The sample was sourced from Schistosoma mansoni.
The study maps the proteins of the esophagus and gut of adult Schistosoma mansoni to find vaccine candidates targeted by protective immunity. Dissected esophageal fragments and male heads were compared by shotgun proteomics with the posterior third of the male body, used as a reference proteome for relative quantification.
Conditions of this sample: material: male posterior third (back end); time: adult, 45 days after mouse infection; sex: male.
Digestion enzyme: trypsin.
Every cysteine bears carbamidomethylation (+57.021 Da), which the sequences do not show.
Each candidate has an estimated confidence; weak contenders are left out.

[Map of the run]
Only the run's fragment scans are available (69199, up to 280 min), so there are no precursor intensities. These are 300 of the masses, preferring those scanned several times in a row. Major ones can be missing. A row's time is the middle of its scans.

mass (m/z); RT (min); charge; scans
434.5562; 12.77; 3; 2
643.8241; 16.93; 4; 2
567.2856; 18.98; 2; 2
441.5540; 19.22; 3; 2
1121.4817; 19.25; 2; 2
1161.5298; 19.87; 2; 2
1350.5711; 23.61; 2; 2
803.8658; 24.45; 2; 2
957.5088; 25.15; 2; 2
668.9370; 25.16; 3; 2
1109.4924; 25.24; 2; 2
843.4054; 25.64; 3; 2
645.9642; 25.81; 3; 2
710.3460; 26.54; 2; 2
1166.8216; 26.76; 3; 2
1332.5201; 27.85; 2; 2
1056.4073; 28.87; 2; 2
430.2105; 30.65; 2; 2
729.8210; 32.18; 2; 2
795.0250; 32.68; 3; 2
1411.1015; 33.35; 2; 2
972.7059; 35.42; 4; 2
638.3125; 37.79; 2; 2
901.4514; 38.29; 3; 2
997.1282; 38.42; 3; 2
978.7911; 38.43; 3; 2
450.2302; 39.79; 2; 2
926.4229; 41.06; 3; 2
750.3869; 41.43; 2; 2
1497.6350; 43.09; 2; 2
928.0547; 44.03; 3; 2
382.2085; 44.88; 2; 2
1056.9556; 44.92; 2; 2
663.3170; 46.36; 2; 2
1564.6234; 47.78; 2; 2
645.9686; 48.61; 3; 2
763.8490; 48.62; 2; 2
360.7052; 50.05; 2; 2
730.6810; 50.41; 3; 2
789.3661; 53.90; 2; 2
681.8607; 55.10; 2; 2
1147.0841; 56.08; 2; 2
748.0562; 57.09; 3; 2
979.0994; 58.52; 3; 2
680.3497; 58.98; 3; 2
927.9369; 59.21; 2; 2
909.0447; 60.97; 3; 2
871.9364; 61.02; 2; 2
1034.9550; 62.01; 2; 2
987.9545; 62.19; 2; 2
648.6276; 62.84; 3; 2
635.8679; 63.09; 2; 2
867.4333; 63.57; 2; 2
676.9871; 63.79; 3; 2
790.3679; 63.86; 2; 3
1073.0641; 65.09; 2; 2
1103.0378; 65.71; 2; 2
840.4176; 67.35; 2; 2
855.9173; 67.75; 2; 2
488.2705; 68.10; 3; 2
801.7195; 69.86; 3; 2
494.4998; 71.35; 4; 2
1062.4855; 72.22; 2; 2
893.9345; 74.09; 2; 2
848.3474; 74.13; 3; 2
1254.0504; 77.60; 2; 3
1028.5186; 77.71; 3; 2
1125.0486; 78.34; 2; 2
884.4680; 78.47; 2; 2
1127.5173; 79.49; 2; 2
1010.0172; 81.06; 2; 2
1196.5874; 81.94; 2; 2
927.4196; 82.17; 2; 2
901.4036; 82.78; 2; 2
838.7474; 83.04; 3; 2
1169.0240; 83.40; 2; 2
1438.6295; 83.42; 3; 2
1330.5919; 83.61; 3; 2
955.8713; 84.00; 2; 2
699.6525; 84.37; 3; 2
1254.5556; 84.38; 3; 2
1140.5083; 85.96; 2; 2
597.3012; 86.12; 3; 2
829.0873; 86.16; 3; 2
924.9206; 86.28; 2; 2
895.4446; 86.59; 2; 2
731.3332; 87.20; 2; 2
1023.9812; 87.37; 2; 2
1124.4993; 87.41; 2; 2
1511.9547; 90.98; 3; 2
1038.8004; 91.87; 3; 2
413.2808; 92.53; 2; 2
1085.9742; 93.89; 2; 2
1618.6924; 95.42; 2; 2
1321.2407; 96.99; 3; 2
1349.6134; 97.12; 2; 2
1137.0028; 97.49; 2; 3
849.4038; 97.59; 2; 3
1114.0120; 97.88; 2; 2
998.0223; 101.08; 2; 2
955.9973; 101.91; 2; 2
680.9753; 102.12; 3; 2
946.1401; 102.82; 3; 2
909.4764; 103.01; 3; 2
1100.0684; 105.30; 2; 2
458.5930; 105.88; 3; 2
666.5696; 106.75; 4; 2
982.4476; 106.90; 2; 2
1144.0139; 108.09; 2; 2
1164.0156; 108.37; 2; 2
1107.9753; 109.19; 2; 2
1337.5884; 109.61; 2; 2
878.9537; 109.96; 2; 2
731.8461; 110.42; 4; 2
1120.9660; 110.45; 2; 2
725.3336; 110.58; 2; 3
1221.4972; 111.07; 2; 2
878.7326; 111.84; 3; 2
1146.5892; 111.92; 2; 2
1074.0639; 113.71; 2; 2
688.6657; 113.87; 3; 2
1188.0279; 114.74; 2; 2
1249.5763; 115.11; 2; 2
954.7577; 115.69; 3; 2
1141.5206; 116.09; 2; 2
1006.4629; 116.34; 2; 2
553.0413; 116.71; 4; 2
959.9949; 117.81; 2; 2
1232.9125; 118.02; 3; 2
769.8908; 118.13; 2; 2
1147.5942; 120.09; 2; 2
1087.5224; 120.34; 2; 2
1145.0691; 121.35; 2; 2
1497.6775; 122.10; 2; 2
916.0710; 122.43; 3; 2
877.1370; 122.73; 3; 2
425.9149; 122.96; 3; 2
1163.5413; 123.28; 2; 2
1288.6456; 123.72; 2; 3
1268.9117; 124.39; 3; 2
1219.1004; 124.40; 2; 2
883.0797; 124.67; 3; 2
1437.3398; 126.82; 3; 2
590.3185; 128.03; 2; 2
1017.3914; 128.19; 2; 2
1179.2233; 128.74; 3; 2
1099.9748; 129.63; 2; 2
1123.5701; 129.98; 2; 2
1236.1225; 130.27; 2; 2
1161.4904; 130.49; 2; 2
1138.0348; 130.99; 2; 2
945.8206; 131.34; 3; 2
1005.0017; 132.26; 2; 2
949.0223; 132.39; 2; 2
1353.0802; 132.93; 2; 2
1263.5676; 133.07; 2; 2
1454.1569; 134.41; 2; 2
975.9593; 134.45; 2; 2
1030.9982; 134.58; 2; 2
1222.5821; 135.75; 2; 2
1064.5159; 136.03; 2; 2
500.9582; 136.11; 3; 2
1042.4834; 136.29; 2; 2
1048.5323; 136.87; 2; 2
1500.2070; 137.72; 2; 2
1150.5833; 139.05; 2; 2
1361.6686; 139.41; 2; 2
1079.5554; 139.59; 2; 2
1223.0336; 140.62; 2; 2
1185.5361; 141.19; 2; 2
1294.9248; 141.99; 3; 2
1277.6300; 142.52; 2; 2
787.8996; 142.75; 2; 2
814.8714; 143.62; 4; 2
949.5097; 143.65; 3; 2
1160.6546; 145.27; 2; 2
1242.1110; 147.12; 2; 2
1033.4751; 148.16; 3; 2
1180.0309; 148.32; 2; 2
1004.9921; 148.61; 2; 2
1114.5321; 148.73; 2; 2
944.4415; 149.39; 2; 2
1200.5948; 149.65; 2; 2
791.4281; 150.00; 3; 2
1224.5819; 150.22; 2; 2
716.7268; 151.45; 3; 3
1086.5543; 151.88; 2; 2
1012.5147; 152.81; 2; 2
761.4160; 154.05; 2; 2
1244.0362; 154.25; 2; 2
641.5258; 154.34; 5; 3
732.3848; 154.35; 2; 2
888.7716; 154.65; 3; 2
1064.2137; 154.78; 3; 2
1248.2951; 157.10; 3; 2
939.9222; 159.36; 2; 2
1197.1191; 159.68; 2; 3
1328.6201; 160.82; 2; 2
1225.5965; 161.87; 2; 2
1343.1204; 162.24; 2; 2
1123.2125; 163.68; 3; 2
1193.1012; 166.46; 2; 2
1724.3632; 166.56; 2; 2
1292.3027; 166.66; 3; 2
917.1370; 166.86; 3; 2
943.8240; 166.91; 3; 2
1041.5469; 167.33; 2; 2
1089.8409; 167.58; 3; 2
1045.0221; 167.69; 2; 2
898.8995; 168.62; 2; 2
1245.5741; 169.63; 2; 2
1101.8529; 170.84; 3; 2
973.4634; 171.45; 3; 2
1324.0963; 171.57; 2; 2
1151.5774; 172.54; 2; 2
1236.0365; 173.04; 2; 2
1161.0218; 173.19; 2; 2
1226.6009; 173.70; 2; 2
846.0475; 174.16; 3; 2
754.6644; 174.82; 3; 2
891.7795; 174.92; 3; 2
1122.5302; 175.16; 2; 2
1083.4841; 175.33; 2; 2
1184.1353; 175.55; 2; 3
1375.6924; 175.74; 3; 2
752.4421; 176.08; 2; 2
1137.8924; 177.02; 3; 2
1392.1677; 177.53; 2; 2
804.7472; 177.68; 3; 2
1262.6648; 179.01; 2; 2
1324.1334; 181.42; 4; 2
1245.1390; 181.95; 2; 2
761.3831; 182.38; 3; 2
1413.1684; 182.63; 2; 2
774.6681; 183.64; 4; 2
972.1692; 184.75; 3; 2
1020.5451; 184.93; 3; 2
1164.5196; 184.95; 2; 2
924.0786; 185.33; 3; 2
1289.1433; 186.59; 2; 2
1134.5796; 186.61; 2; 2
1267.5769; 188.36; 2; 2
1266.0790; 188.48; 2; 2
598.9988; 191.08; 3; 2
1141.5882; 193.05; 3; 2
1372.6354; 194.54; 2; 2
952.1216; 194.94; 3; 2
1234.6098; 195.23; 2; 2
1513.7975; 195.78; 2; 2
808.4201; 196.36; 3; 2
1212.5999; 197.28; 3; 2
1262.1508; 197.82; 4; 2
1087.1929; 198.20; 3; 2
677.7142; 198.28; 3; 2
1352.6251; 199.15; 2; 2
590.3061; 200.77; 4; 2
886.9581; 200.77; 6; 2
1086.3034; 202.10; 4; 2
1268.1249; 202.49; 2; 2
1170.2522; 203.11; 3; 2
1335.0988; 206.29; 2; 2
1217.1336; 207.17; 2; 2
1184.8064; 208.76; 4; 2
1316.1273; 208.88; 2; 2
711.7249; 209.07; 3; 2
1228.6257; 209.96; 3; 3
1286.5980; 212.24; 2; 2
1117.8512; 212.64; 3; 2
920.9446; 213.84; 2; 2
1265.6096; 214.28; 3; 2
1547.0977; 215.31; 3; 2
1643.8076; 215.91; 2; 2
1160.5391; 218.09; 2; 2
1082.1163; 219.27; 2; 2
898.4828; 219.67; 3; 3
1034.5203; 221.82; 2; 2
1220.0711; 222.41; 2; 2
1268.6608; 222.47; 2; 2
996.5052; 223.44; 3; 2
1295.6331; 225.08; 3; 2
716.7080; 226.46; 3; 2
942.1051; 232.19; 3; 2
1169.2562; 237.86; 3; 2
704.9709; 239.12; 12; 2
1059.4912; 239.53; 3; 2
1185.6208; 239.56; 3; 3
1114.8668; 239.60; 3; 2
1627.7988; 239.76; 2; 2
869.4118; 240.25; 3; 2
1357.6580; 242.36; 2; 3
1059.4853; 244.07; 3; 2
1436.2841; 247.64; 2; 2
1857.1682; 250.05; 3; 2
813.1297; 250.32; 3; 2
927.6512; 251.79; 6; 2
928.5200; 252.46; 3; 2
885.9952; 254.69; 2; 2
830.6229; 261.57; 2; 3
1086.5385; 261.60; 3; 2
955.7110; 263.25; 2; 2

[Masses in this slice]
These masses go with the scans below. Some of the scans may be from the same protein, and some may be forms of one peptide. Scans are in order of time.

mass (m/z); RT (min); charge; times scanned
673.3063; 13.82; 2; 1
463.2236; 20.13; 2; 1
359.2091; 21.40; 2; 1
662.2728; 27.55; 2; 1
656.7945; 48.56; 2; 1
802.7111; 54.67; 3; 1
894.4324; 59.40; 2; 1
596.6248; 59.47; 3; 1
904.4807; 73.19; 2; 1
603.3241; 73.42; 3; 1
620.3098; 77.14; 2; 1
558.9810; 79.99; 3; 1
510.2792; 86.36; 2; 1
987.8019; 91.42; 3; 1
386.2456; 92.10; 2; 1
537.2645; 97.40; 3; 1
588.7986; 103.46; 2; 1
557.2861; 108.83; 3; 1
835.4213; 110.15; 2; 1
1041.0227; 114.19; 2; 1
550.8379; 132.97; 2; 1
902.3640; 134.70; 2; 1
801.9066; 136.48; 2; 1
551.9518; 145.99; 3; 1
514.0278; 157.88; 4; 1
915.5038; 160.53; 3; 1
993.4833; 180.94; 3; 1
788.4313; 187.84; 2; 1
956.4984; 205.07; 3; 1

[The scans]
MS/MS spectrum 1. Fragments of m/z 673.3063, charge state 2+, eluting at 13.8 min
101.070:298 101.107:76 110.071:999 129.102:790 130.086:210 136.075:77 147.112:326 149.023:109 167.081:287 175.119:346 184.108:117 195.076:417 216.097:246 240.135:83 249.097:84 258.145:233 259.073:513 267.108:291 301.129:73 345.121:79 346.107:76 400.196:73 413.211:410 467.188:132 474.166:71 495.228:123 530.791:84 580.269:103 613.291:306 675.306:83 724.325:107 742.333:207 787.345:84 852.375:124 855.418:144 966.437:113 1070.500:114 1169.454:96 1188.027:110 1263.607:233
Likeliest peptide: QM(ox)SQLEAEHEK
Probability correct: 0.99
What each peak is:
ion	m/z
a1	101.070
imm(K)	101.107
imm(H)	110.071
y1-H2O	129.102
y1-NH3	130.086
y1	147.112
internal-SQ	216.097
internal-EH-H2O	249.097
y2-H2O	258.145
b2-NH3	259.073
internal-EH	267.108
b3-H2O	345.121
b3-NH3	346.107
y3	413.211
internal-EAEH	467.188
b4-NH3	474.166
y5	613.291
y6-H2O	724.325
y6	742.333
y7	855.418
y9	1070.500

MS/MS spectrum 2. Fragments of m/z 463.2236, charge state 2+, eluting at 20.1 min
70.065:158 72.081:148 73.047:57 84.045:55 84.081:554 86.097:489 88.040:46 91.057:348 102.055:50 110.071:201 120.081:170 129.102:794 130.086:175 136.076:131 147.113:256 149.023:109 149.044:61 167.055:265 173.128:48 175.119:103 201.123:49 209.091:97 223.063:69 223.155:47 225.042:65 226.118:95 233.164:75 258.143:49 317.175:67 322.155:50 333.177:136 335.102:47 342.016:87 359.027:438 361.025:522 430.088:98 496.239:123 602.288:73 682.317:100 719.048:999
Likeliest peptide: DKWYGEK
Probability correct: 0.90
What each peak is:
ion	m/z
imm(E-H2O)	84.045
imm(K-NH3)	84.081
a1	88.040
imm(E)	102.055
y1-H2O	129.102
y1-NH3	130.086
imm(Y)	136.076
y1	147.113
b2-H2O	226.118
y2-H2O	258.143
y3	333.177
y4	496.239
y5	682.317

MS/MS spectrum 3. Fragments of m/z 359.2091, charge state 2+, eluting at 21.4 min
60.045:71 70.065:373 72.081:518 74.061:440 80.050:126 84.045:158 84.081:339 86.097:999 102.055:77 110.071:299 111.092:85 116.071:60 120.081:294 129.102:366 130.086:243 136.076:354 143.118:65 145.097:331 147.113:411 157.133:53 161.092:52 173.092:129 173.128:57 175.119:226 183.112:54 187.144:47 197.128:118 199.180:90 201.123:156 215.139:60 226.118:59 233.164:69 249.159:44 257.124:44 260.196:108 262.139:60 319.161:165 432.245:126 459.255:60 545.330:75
Likeliest peptide: TALLGDK
Probability correct: 0.99
What each peak is:
ion	m/z
a1	74.061
imm(K-NH3)	84.081
imm(L/I)	86.097
y1-H2O	129.102
y1-NH3	130.086
a2	145.097
y1	147.113
b2	173.092
y2	262.139
y3	319.161
y4	432.245
y5	545.330

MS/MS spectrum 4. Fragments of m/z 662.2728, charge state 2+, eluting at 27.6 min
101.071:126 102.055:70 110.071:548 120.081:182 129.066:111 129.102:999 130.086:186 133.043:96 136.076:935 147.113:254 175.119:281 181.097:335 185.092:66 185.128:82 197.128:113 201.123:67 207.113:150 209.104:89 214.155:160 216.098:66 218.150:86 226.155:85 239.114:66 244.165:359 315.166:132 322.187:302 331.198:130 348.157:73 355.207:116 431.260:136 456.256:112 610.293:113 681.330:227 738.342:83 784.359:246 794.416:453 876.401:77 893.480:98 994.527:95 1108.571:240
Likeliest peptide: YCDNWETHAK
Probability correct: 0.90
What each peak is:
ion	m/z
imm(E)	102.055
imm(H)	110.071
y1-H2O	129.102
y1-NH3	130.086
imm(C(cam))	133.043
imm(Y)	136.076
y1	147.113
y2-NH3	201.123
y2	218.150
y3	355.207
y4	456.256
Probable co-eluting peptide: SKNTVLATGGYGR, 2+, precursor 662.35. Ions: y1 175.119, y6 610.293, y7 681.330, y8 794.416, y9 893.480, y10 994.527, y11 1108.571

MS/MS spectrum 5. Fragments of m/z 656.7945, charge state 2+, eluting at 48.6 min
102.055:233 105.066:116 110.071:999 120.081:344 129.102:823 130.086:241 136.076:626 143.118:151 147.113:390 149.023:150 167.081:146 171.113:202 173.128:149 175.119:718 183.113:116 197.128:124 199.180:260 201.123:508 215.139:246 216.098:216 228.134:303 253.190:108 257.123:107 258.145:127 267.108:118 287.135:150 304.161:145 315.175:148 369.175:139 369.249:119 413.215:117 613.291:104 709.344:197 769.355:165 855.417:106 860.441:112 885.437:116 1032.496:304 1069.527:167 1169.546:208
Compared with scan 1, the neutral mass is about 33.02 Da lighter. Recurring here: that scan's y1, y3, y5 and y7.
Likeliest peptide: (pyro)-QMSQLEAEHEK
Probability correct: 0.90
What each peak is:
ion	m/z
imm(E)	102.055
imm(H)	110.071
y1-H2O	129.102
y1-NH3	130.086
y1	147.113
y2-H2O	258.145
y3	413.215
y5	613.291
y7	855.417

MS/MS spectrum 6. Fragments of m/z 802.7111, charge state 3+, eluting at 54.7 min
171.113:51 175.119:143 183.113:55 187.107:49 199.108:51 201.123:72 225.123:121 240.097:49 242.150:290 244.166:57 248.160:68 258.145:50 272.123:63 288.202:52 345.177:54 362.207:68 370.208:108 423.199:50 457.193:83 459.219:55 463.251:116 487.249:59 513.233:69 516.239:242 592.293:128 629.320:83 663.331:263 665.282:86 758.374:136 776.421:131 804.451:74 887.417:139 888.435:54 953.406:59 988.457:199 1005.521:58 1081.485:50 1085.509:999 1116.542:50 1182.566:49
Likeliest peptide: not identified

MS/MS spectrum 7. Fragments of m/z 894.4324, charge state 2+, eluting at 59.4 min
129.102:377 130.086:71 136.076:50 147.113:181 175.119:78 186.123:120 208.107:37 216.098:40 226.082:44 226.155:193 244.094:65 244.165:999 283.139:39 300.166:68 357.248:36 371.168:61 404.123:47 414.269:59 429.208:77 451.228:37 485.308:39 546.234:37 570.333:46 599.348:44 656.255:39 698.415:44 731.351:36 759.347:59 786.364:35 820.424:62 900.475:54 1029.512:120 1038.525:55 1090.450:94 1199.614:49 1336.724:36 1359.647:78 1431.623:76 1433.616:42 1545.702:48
Likeliest peptide: GKNECGIESDVNAGIPK
Probability correct: 0.99
What each peak is:
ion	m/z
y1-H2O	129.102
y1-NH3	130.086
y1	147.113
b2	186.123
internal-NE-CO	216.098
internal-NE-H2O	226.082
y2-H2O	226.155
internal-NE	244.094
y2	244.165
b3-NH3	283.139
b3	300.166
y3	357.248
internal-NEC	404.123
y4	414.269
b4	429.208
y5	485.308
y6	599.348
y7	698.415
a7	731.351
b7	759.347
y9	900.475
y10	1029.512
b10	1090.450
y12	1199.614
y13	1359.647
b14	1431.623

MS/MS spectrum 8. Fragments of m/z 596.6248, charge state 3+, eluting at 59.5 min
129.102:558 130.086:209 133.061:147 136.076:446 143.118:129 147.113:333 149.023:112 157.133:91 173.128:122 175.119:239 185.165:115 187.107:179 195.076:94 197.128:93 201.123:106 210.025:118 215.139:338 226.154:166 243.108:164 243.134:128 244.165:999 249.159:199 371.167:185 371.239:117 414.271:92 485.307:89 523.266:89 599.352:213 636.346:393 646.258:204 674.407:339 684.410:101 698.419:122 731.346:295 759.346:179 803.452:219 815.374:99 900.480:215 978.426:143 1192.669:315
Same neutral mass as scan 7, at another charge and at about the same time. Recurring here: scan 7's b7, y1, y2, y4, y5, y6, y7 and y9.
Likeliest peptide: GKNECGIESDVNAGIPK
Probability correct: 0.99
What each peak is:
ion	m/z
y1-H2O	129.102
y1-NH3	130.086
y1	147.113
y2-H2O	226.154
internal-NAG	243.108
y2	244.165
b7-H2O²⁺	371.167
y4	414.271
y5	485.307
y6	599.352
b6	646.258
y7	698.419
a7	731.346
b7	759.346
y9	900.480

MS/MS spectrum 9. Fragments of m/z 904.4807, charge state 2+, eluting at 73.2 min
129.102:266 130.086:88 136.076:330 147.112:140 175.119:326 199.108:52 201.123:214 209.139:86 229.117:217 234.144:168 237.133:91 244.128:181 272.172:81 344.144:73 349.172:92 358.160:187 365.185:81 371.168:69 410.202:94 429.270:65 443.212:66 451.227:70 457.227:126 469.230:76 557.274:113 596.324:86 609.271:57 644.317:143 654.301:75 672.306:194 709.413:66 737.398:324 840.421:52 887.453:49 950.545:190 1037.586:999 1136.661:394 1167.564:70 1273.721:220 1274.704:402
Likeliest peptide: SGVYQHVSGALLGGHAVR
Probability correct: 0.90
What each peak is:
ion	m/z
imm(Y)	136.076
y1	175.119
internal-HV-CO	209.139
internal-HV	237.133
b3	244.128
y6	596.324
a6	644.317
b6-H2O	654.301
b6	672.306
y7	709.413
y10	950.545
y11	1037.586
y12	1136.661
y13	1273.721

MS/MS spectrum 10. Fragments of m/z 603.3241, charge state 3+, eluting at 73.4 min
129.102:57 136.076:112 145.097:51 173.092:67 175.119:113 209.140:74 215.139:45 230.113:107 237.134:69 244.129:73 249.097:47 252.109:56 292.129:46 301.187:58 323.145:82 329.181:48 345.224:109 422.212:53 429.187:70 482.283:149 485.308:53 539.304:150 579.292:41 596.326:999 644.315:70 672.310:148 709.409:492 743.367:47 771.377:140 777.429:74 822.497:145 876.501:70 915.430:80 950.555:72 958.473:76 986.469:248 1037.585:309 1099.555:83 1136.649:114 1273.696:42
The same neutral mass as scan 9, at another charge and at about the same time. Recurring here: scan 9's b3, b6, y1, y6, y7, y10, y11 and y12.
Likeliest peptide: SGVYQHVSGALLGGHAVR
Probability correct: 0.99
What each peak is:
ion	m/z
imm(Y)	136.076
y1	175.119
internal-HV-CO	209.140
internal-HV	237.134
b3	244.129
internal-GGH	252.109
internal-YQ	292.129
internal-GGHA	323.145
internal-SGAL	329.181
y3	345.224
internal-YQH	429.187
y4	482.283
y5	539.304
y6	596.326
a6	644.315
b6	672.310
y7	709.409
b7	771.377
y8	822.497
y9-NH3	876.501
b9	915.430
y10	950.555
a10	958.473
b10	986.469
y11	1037.585
b11	1099.555
y12	1136.649

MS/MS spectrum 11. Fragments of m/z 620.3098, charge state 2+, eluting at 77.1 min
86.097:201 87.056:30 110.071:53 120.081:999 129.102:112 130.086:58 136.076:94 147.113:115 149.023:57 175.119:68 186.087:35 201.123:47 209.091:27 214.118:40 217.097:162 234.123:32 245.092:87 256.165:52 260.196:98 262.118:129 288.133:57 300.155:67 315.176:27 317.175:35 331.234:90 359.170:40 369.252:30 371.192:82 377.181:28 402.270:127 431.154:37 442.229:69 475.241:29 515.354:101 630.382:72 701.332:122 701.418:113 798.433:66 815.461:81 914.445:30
Likeliest peptide: EPVNVPEWNR
Probability correct: 0.90
What each peak is:
ion	m/z
imm(N)	87.056
y1	175.119
b2-H2O	209.091
y3	475.241
y5	701.332
y7	914.445

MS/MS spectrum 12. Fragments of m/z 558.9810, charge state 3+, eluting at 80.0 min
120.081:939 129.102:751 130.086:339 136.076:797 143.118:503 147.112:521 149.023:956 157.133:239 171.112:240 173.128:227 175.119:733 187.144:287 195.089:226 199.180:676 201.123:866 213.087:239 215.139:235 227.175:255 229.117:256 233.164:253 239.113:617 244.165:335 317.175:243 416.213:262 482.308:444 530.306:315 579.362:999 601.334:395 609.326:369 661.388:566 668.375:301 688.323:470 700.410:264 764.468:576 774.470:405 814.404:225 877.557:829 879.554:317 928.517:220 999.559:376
Likeliest peptide: LLSPQHAEVVAGALNR
Probability correct: 0.90
What each peak is:
ion	m/z
y1	175.119
a2	199.180
b2	227.175
y5	530.306
y7	700.410
y9	928.517
y10	999.559

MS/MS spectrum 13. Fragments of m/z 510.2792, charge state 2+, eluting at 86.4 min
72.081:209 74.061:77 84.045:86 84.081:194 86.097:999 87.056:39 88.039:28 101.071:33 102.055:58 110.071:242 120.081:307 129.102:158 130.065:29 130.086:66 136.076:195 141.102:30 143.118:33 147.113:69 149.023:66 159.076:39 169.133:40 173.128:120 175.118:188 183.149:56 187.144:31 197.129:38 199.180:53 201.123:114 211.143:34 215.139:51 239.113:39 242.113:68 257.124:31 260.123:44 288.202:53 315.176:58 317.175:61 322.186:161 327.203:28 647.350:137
Likeliest peptide: TGTIPIDFR
Probability correct: 0.99
What each peak is:
ion	m/z
a1	74.061
imm(L/I)	86.097
imm(D)	88.039
imm(F)	120.081
b2	159.076
y1	175.118
internal-IP-CO	183.149
internal-TI-CO	187.144
internal-TI-H2O	197.129
internal-IP	211.143
internal-TI	215.139
b3-H2O	242.113
b3	260.123
y5-H2O²⁺	315.176
y2	322.186
y5	647.350

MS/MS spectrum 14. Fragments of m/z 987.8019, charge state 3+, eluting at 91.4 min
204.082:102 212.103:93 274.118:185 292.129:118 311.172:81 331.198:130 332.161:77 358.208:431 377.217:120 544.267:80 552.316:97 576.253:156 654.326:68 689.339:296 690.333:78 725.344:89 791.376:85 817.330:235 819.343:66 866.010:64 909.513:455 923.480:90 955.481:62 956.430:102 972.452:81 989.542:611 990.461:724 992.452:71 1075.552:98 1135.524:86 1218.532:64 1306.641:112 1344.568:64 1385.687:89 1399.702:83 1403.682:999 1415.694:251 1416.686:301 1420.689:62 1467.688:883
Likeliest peptide: VDHSHITAEPPTNYEDVM(ox)PVNQLPNK
Probability correct: 0.90
What each peak is:
ion	m/z
internal-PVN	311.172
y3	358.208
b10²⁺	544.267
internal-PVNQL	552.316
b5	576.253
b6	689.339
y8	909.513
b9-H2O	972.452
b9	990.461
y12	1399.702

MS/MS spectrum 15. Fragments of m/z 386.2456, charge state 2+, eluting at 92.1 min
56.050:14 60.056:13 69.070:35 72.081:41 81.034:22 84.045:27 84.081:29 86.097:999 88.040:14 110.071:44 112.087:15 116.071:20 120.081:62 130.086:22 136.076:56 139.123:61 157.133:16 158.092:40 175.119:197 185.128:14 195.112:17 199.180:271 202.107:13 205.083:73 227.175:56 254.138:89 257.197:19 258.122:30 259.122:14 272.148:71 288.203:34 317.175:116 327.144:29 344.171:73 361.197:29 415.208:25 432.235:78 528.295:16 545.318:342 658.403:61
Likeliest peptide: no peptide assigned

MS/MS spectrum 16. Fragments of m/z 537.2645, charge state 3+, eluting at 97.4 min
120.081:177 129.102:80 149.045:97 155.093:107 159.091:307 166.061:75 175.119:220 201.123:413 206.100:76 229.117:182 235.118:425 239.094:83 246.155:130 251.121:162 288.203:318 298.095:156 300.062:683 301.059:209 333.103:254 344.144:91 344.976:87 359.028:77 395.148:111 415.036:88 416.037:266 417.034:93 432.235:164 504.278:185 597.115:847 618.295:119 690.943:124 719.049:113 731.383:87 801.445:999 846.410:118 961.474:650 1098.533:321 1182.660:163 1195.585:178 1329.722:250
Likeliest peptide: VEWPHCPSISEIR
Probability correct: 0.99
What each peak is:
ion	m/z
imm(W)	159.091
y1	175.119
a2	201.123
b2	229.117
internal-PH	235.118
y2	288.203
internal-HC	298.095
internal-PHC	395.148
y4	504.278
y7	801.445
y8	961.474
y9	1098.533
y10	1195.585

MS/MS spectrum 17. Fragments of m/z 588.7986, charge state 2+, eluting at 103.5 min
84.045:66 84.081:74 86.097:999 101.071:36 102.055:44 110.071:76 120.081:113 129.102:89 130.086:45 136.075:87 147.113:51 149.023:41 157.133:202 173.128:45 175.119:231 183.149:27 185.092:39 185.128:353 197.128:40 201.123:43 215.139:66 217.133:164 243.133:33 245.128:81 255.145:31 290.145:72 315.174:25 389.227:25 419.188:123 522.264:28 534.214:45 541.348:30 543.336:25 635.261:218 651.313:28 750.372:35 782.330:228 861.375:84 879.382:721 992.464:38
Likeliest peptide: LALPFTDEDR
Probability correct: 0.99
What each peak is:
ion	m/z
imm(E-H2O)	84.045
imm(L/I)	86.097
imm(E)	102.055
imm(F)	120.081
a2	157.133
y1	175.119
b2	185.128
internal-PF-CO	217.133
internal-PF	245.128
y2	290.145
y3	419.188
y4	534.214
y5	635.261
y6	782.330
y7-H2O	861.375
y7	879.382
y8	992.464

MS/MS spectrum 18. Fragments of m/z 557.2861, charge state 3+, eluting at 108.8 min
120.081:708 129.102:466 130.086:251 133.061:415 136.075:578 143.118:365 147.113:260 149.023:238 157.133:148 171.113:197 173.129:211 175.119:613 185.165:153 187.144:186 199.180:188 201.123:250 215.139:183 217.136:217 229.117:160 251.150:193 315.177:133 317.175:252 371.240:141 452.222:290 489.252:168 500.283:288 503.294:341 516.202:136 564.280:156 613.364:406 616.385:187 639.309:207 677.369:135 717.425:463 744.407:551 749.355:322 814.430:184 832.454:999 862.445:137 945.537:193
Likeliest peptide: IHSNPEAIMLELM(ox)R
Probability correct: 0.99
What each peak is:
ion	m/z
y1	175.119
b2	251.150
y3-CH4SO	371.240
b4	452.222
y4-CH4SO	500.283
y4	564.280
y5-CH4SO	613.364
y5	677.369
y6-CH4SO	744.407
b7	749.355
b8	862.445

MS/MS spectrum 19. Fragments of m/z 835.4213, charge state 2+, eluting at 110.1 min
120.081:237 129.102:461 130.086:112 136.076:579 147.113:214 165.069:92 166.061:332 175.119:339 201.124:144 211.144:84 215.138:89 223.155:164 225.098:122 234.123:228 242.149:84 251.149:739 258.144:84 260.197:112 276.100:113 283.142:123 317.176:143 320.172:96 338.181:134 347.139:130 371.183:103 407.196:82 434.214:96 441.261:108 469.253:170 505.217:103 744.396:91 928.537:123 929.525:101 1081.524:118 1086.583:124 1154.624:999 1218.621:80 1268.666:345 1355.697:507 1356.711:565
Likeliest peptide: IHSNPEAIM(ox)LELMR
Probability correct: 0.60
Alternatives: IHSNPEAIMLELM(ox)R - 0.30
Positional isomers that this scan does not fully resolve.
What each peak is, assuming the first:
ion	m/z
y1	175.119
a2	223.155
b2	251.149
b3-H2O	320.172
b3	338.181
b4-H2O	434.214
y10-CH4SO	1154.624
y10	1218.621
y11-CH4SO	1268.666
y12-CH4SO	1355.697
y12-CH4SO+i	1356.711

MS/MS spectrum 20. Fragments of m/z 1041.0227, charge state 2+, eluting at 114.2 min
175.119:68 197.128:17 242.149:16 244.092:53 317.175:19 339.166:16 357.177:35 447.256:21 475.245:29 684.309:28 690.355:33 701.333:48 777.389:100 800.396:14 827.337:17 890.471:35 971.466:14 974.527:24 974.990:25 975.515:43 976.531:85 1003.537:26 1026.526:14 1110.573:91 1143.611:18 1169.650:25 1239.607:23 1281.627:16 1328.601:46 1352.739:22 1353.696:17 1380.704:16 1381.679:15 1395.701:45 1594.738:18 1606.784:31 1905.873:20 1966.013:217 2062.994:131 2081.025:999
Compared with scan 11, this peptide measures about 841.43 Da heavier. Recurring here: scan 11's y1, y3 and y5.
Likeliest peptide: DQLLSEREPVNVPEWNR
Probability correct: 0.99
What each peak is:
ion	m/z
y1	175.119
b2	244.092
b3-H2O	339.166
b3	357.177
y3	475.245
y5-NH3	684.309
y5	701.333
y6	800.396
b8	971.466
y16-NH3²⁺	974.990
y9	1110.573
y10	1239.607
b11	1281.627
b12	1380.704
y11	1395.701
y13-NH3	1594.738
b14	1606.784
y16	1966.013
parent	2081.025

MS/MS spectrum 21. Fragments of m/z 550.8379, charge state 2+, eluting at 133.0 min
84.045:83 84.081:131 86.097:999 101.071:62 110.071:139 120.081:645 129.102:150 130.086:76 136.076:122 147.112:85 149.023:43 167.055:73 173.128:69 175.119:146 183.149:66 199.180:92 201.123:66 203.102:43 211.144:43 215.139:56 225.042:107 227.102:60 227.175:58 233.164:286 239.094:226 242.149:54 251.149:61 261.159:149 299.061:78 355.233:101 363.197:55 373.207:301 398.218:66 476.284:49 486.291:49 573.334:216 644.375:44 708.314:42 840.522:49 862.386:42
Likeliest peptide: LFLIQLPEK
Probability correct: 0.99
What each peak is:
ion	m/z
imm(E-H2O)	84.045
imm(K-NH3)	84.081
imm(L/I)	86.097
imm(Q)	101.071
imm(F)	120.081
y1-H2O	129.102
y1-NH3	130.086
y1	147.112
internal-LP-CO	183.149
internal-LI-CO	199.180
internal-LP	211.144
internal-PE	227.102
internal-LI	227.175
a2	233.164
internal-IQ	242.149
b2	261.159
internal-LIQ	355.233
y3	373.207
y4	486.291
y7	840.522

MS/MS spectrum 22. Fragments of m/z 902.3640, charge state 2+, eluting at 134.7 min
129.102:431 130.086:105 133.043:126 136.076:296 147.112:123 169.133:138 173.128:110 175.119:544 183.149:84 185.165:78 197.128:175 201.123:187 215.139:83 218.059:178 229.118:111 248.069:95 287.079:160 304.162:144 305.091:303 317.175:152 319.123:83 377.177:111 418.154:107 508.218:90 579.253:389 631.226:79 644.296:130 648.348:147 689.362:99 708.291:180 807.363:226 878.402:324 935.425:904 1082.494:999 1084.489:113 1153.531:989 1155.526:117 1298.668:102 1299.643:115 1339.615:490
Likeliest peptide: CGSCWAFGAVEAMSDR
Probability correct: 0.99
What each peak is:
ion	m/z
a1	133.043
y1	175.119
internal-VE-CO	201.123
b2	218.059
internal-VE	229.118
internal-SC	248.069
b3-H2O	287.079
b3	305.091
y3	377.177
internal-CWA	418.154
y4	508.218
y5	579.253
y6	708.291
y7	807.363
y8	878.402
y9	935.425
y10	1082.494
y11	1153.531
y12	1339.615

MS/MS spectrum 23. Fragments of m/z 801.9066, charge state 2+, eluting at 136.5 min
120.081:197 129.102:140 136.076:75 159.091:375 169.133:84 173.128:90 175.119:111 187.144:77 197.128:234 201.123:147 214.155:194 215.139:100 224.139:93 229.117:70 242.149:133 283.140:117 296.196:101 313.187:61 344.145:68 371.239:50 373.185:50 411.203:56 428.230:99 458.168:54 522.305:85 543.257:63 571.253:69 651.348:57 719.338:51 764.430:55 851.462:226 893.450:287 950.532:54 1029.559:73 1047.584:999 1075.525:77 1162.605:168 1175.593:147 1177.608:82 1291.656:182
Likeliest peptide: QLWPGQPGFSTAWK
Probability correct: 0.60
What each peak is:
ion	m/z
imm(F)	120.081
y1-H2O	129.102
imm(W)	159.091
a2	214.155
b2-H2O	224.139
b2	242.149
internal-PGQ	283.140
b3-NH3	411.203
b3	428.230
y8	893.450
y11	1175.593

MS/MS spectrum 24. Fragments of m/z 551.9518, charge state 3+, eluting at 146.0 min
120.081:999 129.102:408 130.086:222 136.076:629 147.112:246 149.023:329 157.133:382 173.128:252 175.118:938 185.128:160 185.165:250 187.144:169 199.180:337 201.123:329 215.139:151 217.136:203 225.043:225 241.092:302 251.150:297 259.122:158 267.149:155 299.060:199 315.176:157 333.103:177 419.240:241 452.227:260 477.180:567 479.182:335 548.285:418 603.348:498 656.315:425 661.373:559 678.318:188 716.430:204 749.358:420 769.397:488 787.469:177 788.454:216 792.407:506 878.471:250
Against scan 18, this peptide measures about 16.00 Da lighter. Recurring here: scan 18's b2, b4, b7 and y1. Shifted by that mass: scan 18's y4 to 548.285, y5 to 661.373.
Likeliest peptide: IHSNPEAIMLELMR
Probability correct: 0.99
What each peak is:
ion	m/z
y1	175.118
b2	251.150
y3	419.240
b4	452.227
y4	548.285
y5	661.373
b6	678.318
b7	749.358
y6	792.407

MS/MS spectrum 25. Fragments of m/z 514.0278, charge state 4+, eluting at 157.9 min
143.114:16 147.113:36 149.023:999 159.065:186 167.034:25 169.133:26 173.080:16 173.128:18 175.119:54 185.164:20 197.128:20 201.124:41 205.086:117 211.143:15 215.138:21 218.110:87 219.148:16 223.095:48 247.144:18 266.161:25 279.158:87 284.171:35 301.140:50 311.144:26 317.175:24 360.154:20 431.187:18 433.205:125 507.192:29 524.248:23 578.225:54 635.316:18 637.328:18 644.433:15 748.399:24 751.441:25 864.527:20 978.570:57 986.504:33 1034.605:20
Likeliest peptide: M(ox)PFDALTNLVRPIIGDHK
Probability correct: 0.90
What each peak is:
ion	m/z
y1	147.113
y2-H2O	266.161
y2	284.171
b4	507.192
b5	578.225
y9	1034.605

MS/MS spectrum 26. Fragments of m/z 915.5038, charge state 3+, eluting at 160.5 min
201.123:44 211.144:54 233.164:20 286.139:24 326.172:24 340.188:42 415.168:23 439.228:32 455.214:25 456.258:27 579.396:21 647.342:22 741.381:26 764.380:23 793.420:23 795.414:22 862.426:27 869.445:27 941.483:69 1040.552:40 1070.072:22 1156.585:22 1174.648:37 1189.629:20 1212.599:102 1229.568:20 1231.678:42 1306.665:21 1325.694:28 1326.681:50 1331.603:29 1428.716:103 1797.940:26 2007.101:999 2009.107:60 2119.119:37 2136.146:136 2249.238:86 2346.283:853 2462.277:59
Likeliest peptide: IAVDPLEPLVLRPPVGSEVYGSPPSR
Probability correct: 0.90
What each peak is:
ion	m/z
internal-PL	211.144
internal-AVD	286.139
internal-DPL	326.172
internal-PLE	340.188
y4-NH3	439.228
internal-DPLE	455.214
y4	456.258
internal-PLVLR	579.396
y14	1428.716
y19	2007.101
y20-NH3	2119.119
y20	2136.146
y21	2249.238
y22	2346.283

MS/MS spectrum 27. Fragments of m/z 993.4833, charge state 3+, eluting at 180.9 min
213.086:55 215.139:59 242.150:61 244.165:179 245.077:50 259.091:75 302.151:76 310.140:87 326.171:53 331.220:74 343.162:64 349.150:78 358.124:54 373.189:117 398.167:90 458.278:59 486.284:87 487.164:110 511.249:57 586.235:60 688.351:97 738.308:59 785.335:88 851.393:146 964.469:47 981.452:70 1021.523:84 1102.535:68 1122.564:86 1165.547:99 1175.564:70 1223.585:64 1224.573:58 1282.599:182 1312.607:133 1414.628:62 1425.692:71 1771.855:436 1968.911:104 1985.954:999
Likeliest peptide: MLGALPDP(ox)NGEQLETLCTGYISDELPK at M+1
Probability correct: 0.45
Alternatives: MLGALP(ox)DPNGEQLETLCTGYISDELPK at M+1 - 0.45
Positional isomers that this scan does not fully resolve.
What each peak is, assuming the first:
ion	m/z
internal-LGA	242.150
y2	244.165
b3	302.151
internal-LPD	326.171
b4	373.189
y6	688.351
b10-H2O	964.469
y9	1021.523
y10	1122.564
y11	1282.599

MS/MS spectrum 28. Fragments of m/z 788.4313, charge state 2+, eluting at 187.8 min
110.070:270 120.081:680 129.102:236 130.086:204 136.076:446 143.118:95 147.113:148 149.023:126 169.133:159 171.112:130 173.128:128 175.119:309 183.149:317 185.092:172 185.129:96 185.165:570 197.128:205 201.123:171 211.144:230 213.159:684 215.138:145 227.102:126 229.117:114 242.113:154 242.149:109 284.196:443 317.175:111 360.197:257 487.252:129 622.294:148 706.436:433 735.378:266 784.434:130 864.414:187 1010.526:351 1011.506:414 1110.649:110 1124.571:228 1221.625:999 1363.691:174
Likeliest peptide: LVAAPLFELFDNAR
Probability correct: 0.99
What each peak is:
ion	m/z
imm(F)	120.081
internal-VA-CO	143.118
internal-VA	171.112
y1	175.119
internal-PL-CO	183.149
a2	185.165
internal-PL	211.144
b2	213.159
internal-VAA	242.149
b3	284.196
y3	360.197
internal-PLFE	487.252
y5	622.294
y6	735.378
y7	864.414
y9	1124.571
y10	1221.625
y12	1363.691

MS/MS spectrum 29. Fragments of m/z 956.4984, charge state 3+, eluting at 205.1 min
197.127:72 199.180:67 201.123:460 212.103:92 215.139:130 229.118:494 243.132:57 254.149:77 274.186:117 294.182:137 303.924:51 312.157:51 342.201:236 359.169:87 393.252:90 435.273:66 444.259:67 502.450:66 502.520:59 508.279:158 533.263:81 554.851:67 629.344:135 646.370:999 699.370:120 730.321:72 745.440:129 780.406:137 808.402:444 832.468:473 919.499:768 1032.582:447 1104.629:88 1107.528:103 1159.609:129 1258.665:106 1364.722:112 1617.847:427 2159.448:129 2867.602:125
Likeliest peptide: DILTPPVVDNWPGVSSSALSSVPNFLR
Probability correct: 0.90
What each peak is:
ion	m/z
internal-PV	197.127
a2	201.123
internal-PN	212.103
internal-LT	215.139
b2	229.118
internal-PGV	254.149
internal-PPV	294.182
b3	342.201
internal-PNF	359.169
internal-PPVV	393.252
y3	435.273
y9-NH3²⁺	508.279
y5-NH3	629.344
y5	646.370
y6	745.440
y7	832.468
y8	919.499
y9	1032.582
y13	1364.722
y16	1617.847

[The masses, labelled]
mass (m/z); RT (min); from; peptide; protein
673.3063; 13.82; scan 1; QM(ox)SQLEAEHEK; Caprin-1 (G4VEP8)
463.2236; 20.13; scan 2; DKWYGEK; cb2
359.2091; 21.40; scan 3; TALLGDK; NADH dehydrogenase [ubiquinone] 1 beta subcomplex subunit 6 (G4VSL8)
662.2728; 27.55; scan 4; YCDNWETHAK; NADH dehydrogenase [ubiquinone] 1 beta subcomplex subunit 6 (G4VSL8)
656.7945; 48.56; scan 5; (pyro)-QMSQLEAEHEK; Caprin-1 (G4VEP8)
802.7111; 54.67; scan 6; unknown; -
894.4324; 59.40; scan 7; GKNECGIESDVNAGIPK; cb2
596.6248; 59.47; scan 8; GKNECGIESDVNAGIPK; cb2
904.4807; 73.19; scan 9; SGVYQHVSGALLGGHAVR; cb2
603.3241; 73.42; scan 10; SGVYQHVSGALLGGHAVR; cb2
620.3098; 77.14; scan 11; EPVNVPEWNR; NADH dehydrogenase [ubiquinone] 1 beta subcomplex subunit 6 (G4VSL8)
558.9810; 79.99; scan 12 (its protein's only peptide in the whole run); LLSPQHAEVVAGALNR; Ran binding protein 9-related (G4VEU8) (rests on one peptide)
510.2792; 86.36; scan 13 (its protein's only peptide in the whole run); TGTIPIDFR; Curli production assembly/transport component CsgE (A0A3Q0KIQ6) (rests on one peptide)
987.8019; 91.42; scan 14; VDHSHITAEPPTNYEDVM(ox)PVNQLPNK; Caprin-1 (G4VEP8)
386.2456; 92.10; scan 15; unknown; -
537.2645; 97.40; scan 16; VEWPHCPSISEIR; cb2
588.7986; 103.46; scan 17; LALPFTDEDR; NADH dehydrogenase [ubiquinone] 1 beta subcomplex subunit 6 (G4VSL8)
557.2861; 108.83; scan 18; IHSNPEAIMLELM(ox)R; cb2
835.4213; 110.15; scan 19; IHSNPEAIM(ox)LELMR (site uncertain); cb2
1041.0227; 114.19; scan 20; DQLLSEREPVNVPEWNR; NADH dehydrogenase [ubiquinone] 1 beta subcomplex subunit 6 (G4VSL8)
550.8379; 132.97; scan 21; LFLIQLPEK; Cleavage and polyadenylation specificity factor subunit 5 (A0A5K4FBL2)
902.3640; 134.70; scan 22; CGSCWAFGAVEAMSDR; cb2
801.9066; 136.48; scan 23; QLWPGQPGFSTAWK (uncertain); NADH dehydrogenase [ubiquinone] 1 beta subcomplex subunit 6 (G4VSL8), if the peptide is right
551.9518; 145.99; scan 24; IHSNPEAIMLELMR; cb2
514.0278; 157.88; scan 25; M(ox)PFDALTNLVRPIIGDHK; NADH dehydrogenase [ubiquinone] 1 beta subcomplex subunit 6 (G4VSL8)
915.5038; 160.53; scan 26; IAVDPLEPLVLRPPVGSEVYGSPPSR; DIF_8 (B8Y6H6)
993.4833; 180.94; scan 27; MLGALPDP(ox)NGEQLETLCTGYISDELPK at M+1 (site uncertain); cb2
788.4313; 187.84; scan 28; LVAAPLFELFDNAR; Cleavage and polyadenylation specificity factor subunit 5 (A0A5K4FBL2)
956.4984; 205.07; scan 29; DILTPPVVDNWPGVSSSALSSVPNFLR; Caprin-1 (G4VEP8)

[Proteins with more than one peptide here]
- Scans 1, 5, 14 and 29: 3 peptides of Caprin-1 (G4VEP8). These scans cover residues 87-97, 142-168 and 305-330 of its 517 residues.
- Scans 2, 7, 8, 9, 10, 16, 18, 19, 22, 24 and 27: 7 peptides of Cathepsin B-like cysteine proteinase (cb2, Q95PM1). These scans cover residues 70-96, 102-114, 119-134, 235-241, 245-258, 277-294 and 328-344 of its 347 residues.
- Scans 3, 4, 11, 17, 20 and 25: 6 peptides of NADH dehydrogenase [ubiquinone] 1 beta subcomplex subunit 6 (G4VSL8). These scans cover residues 55-64, 73-89, 99-116, 143-152 and 188-194 of its 200 residues. Scan 23 may belong here too.
- Scans 21 and 28: 2 peptides of Cleavage and polyadenylation specificity factor subunit 5 (A0A5K4FBL2). These scans cover residues 158-166 and 177-190 of its 212 residues.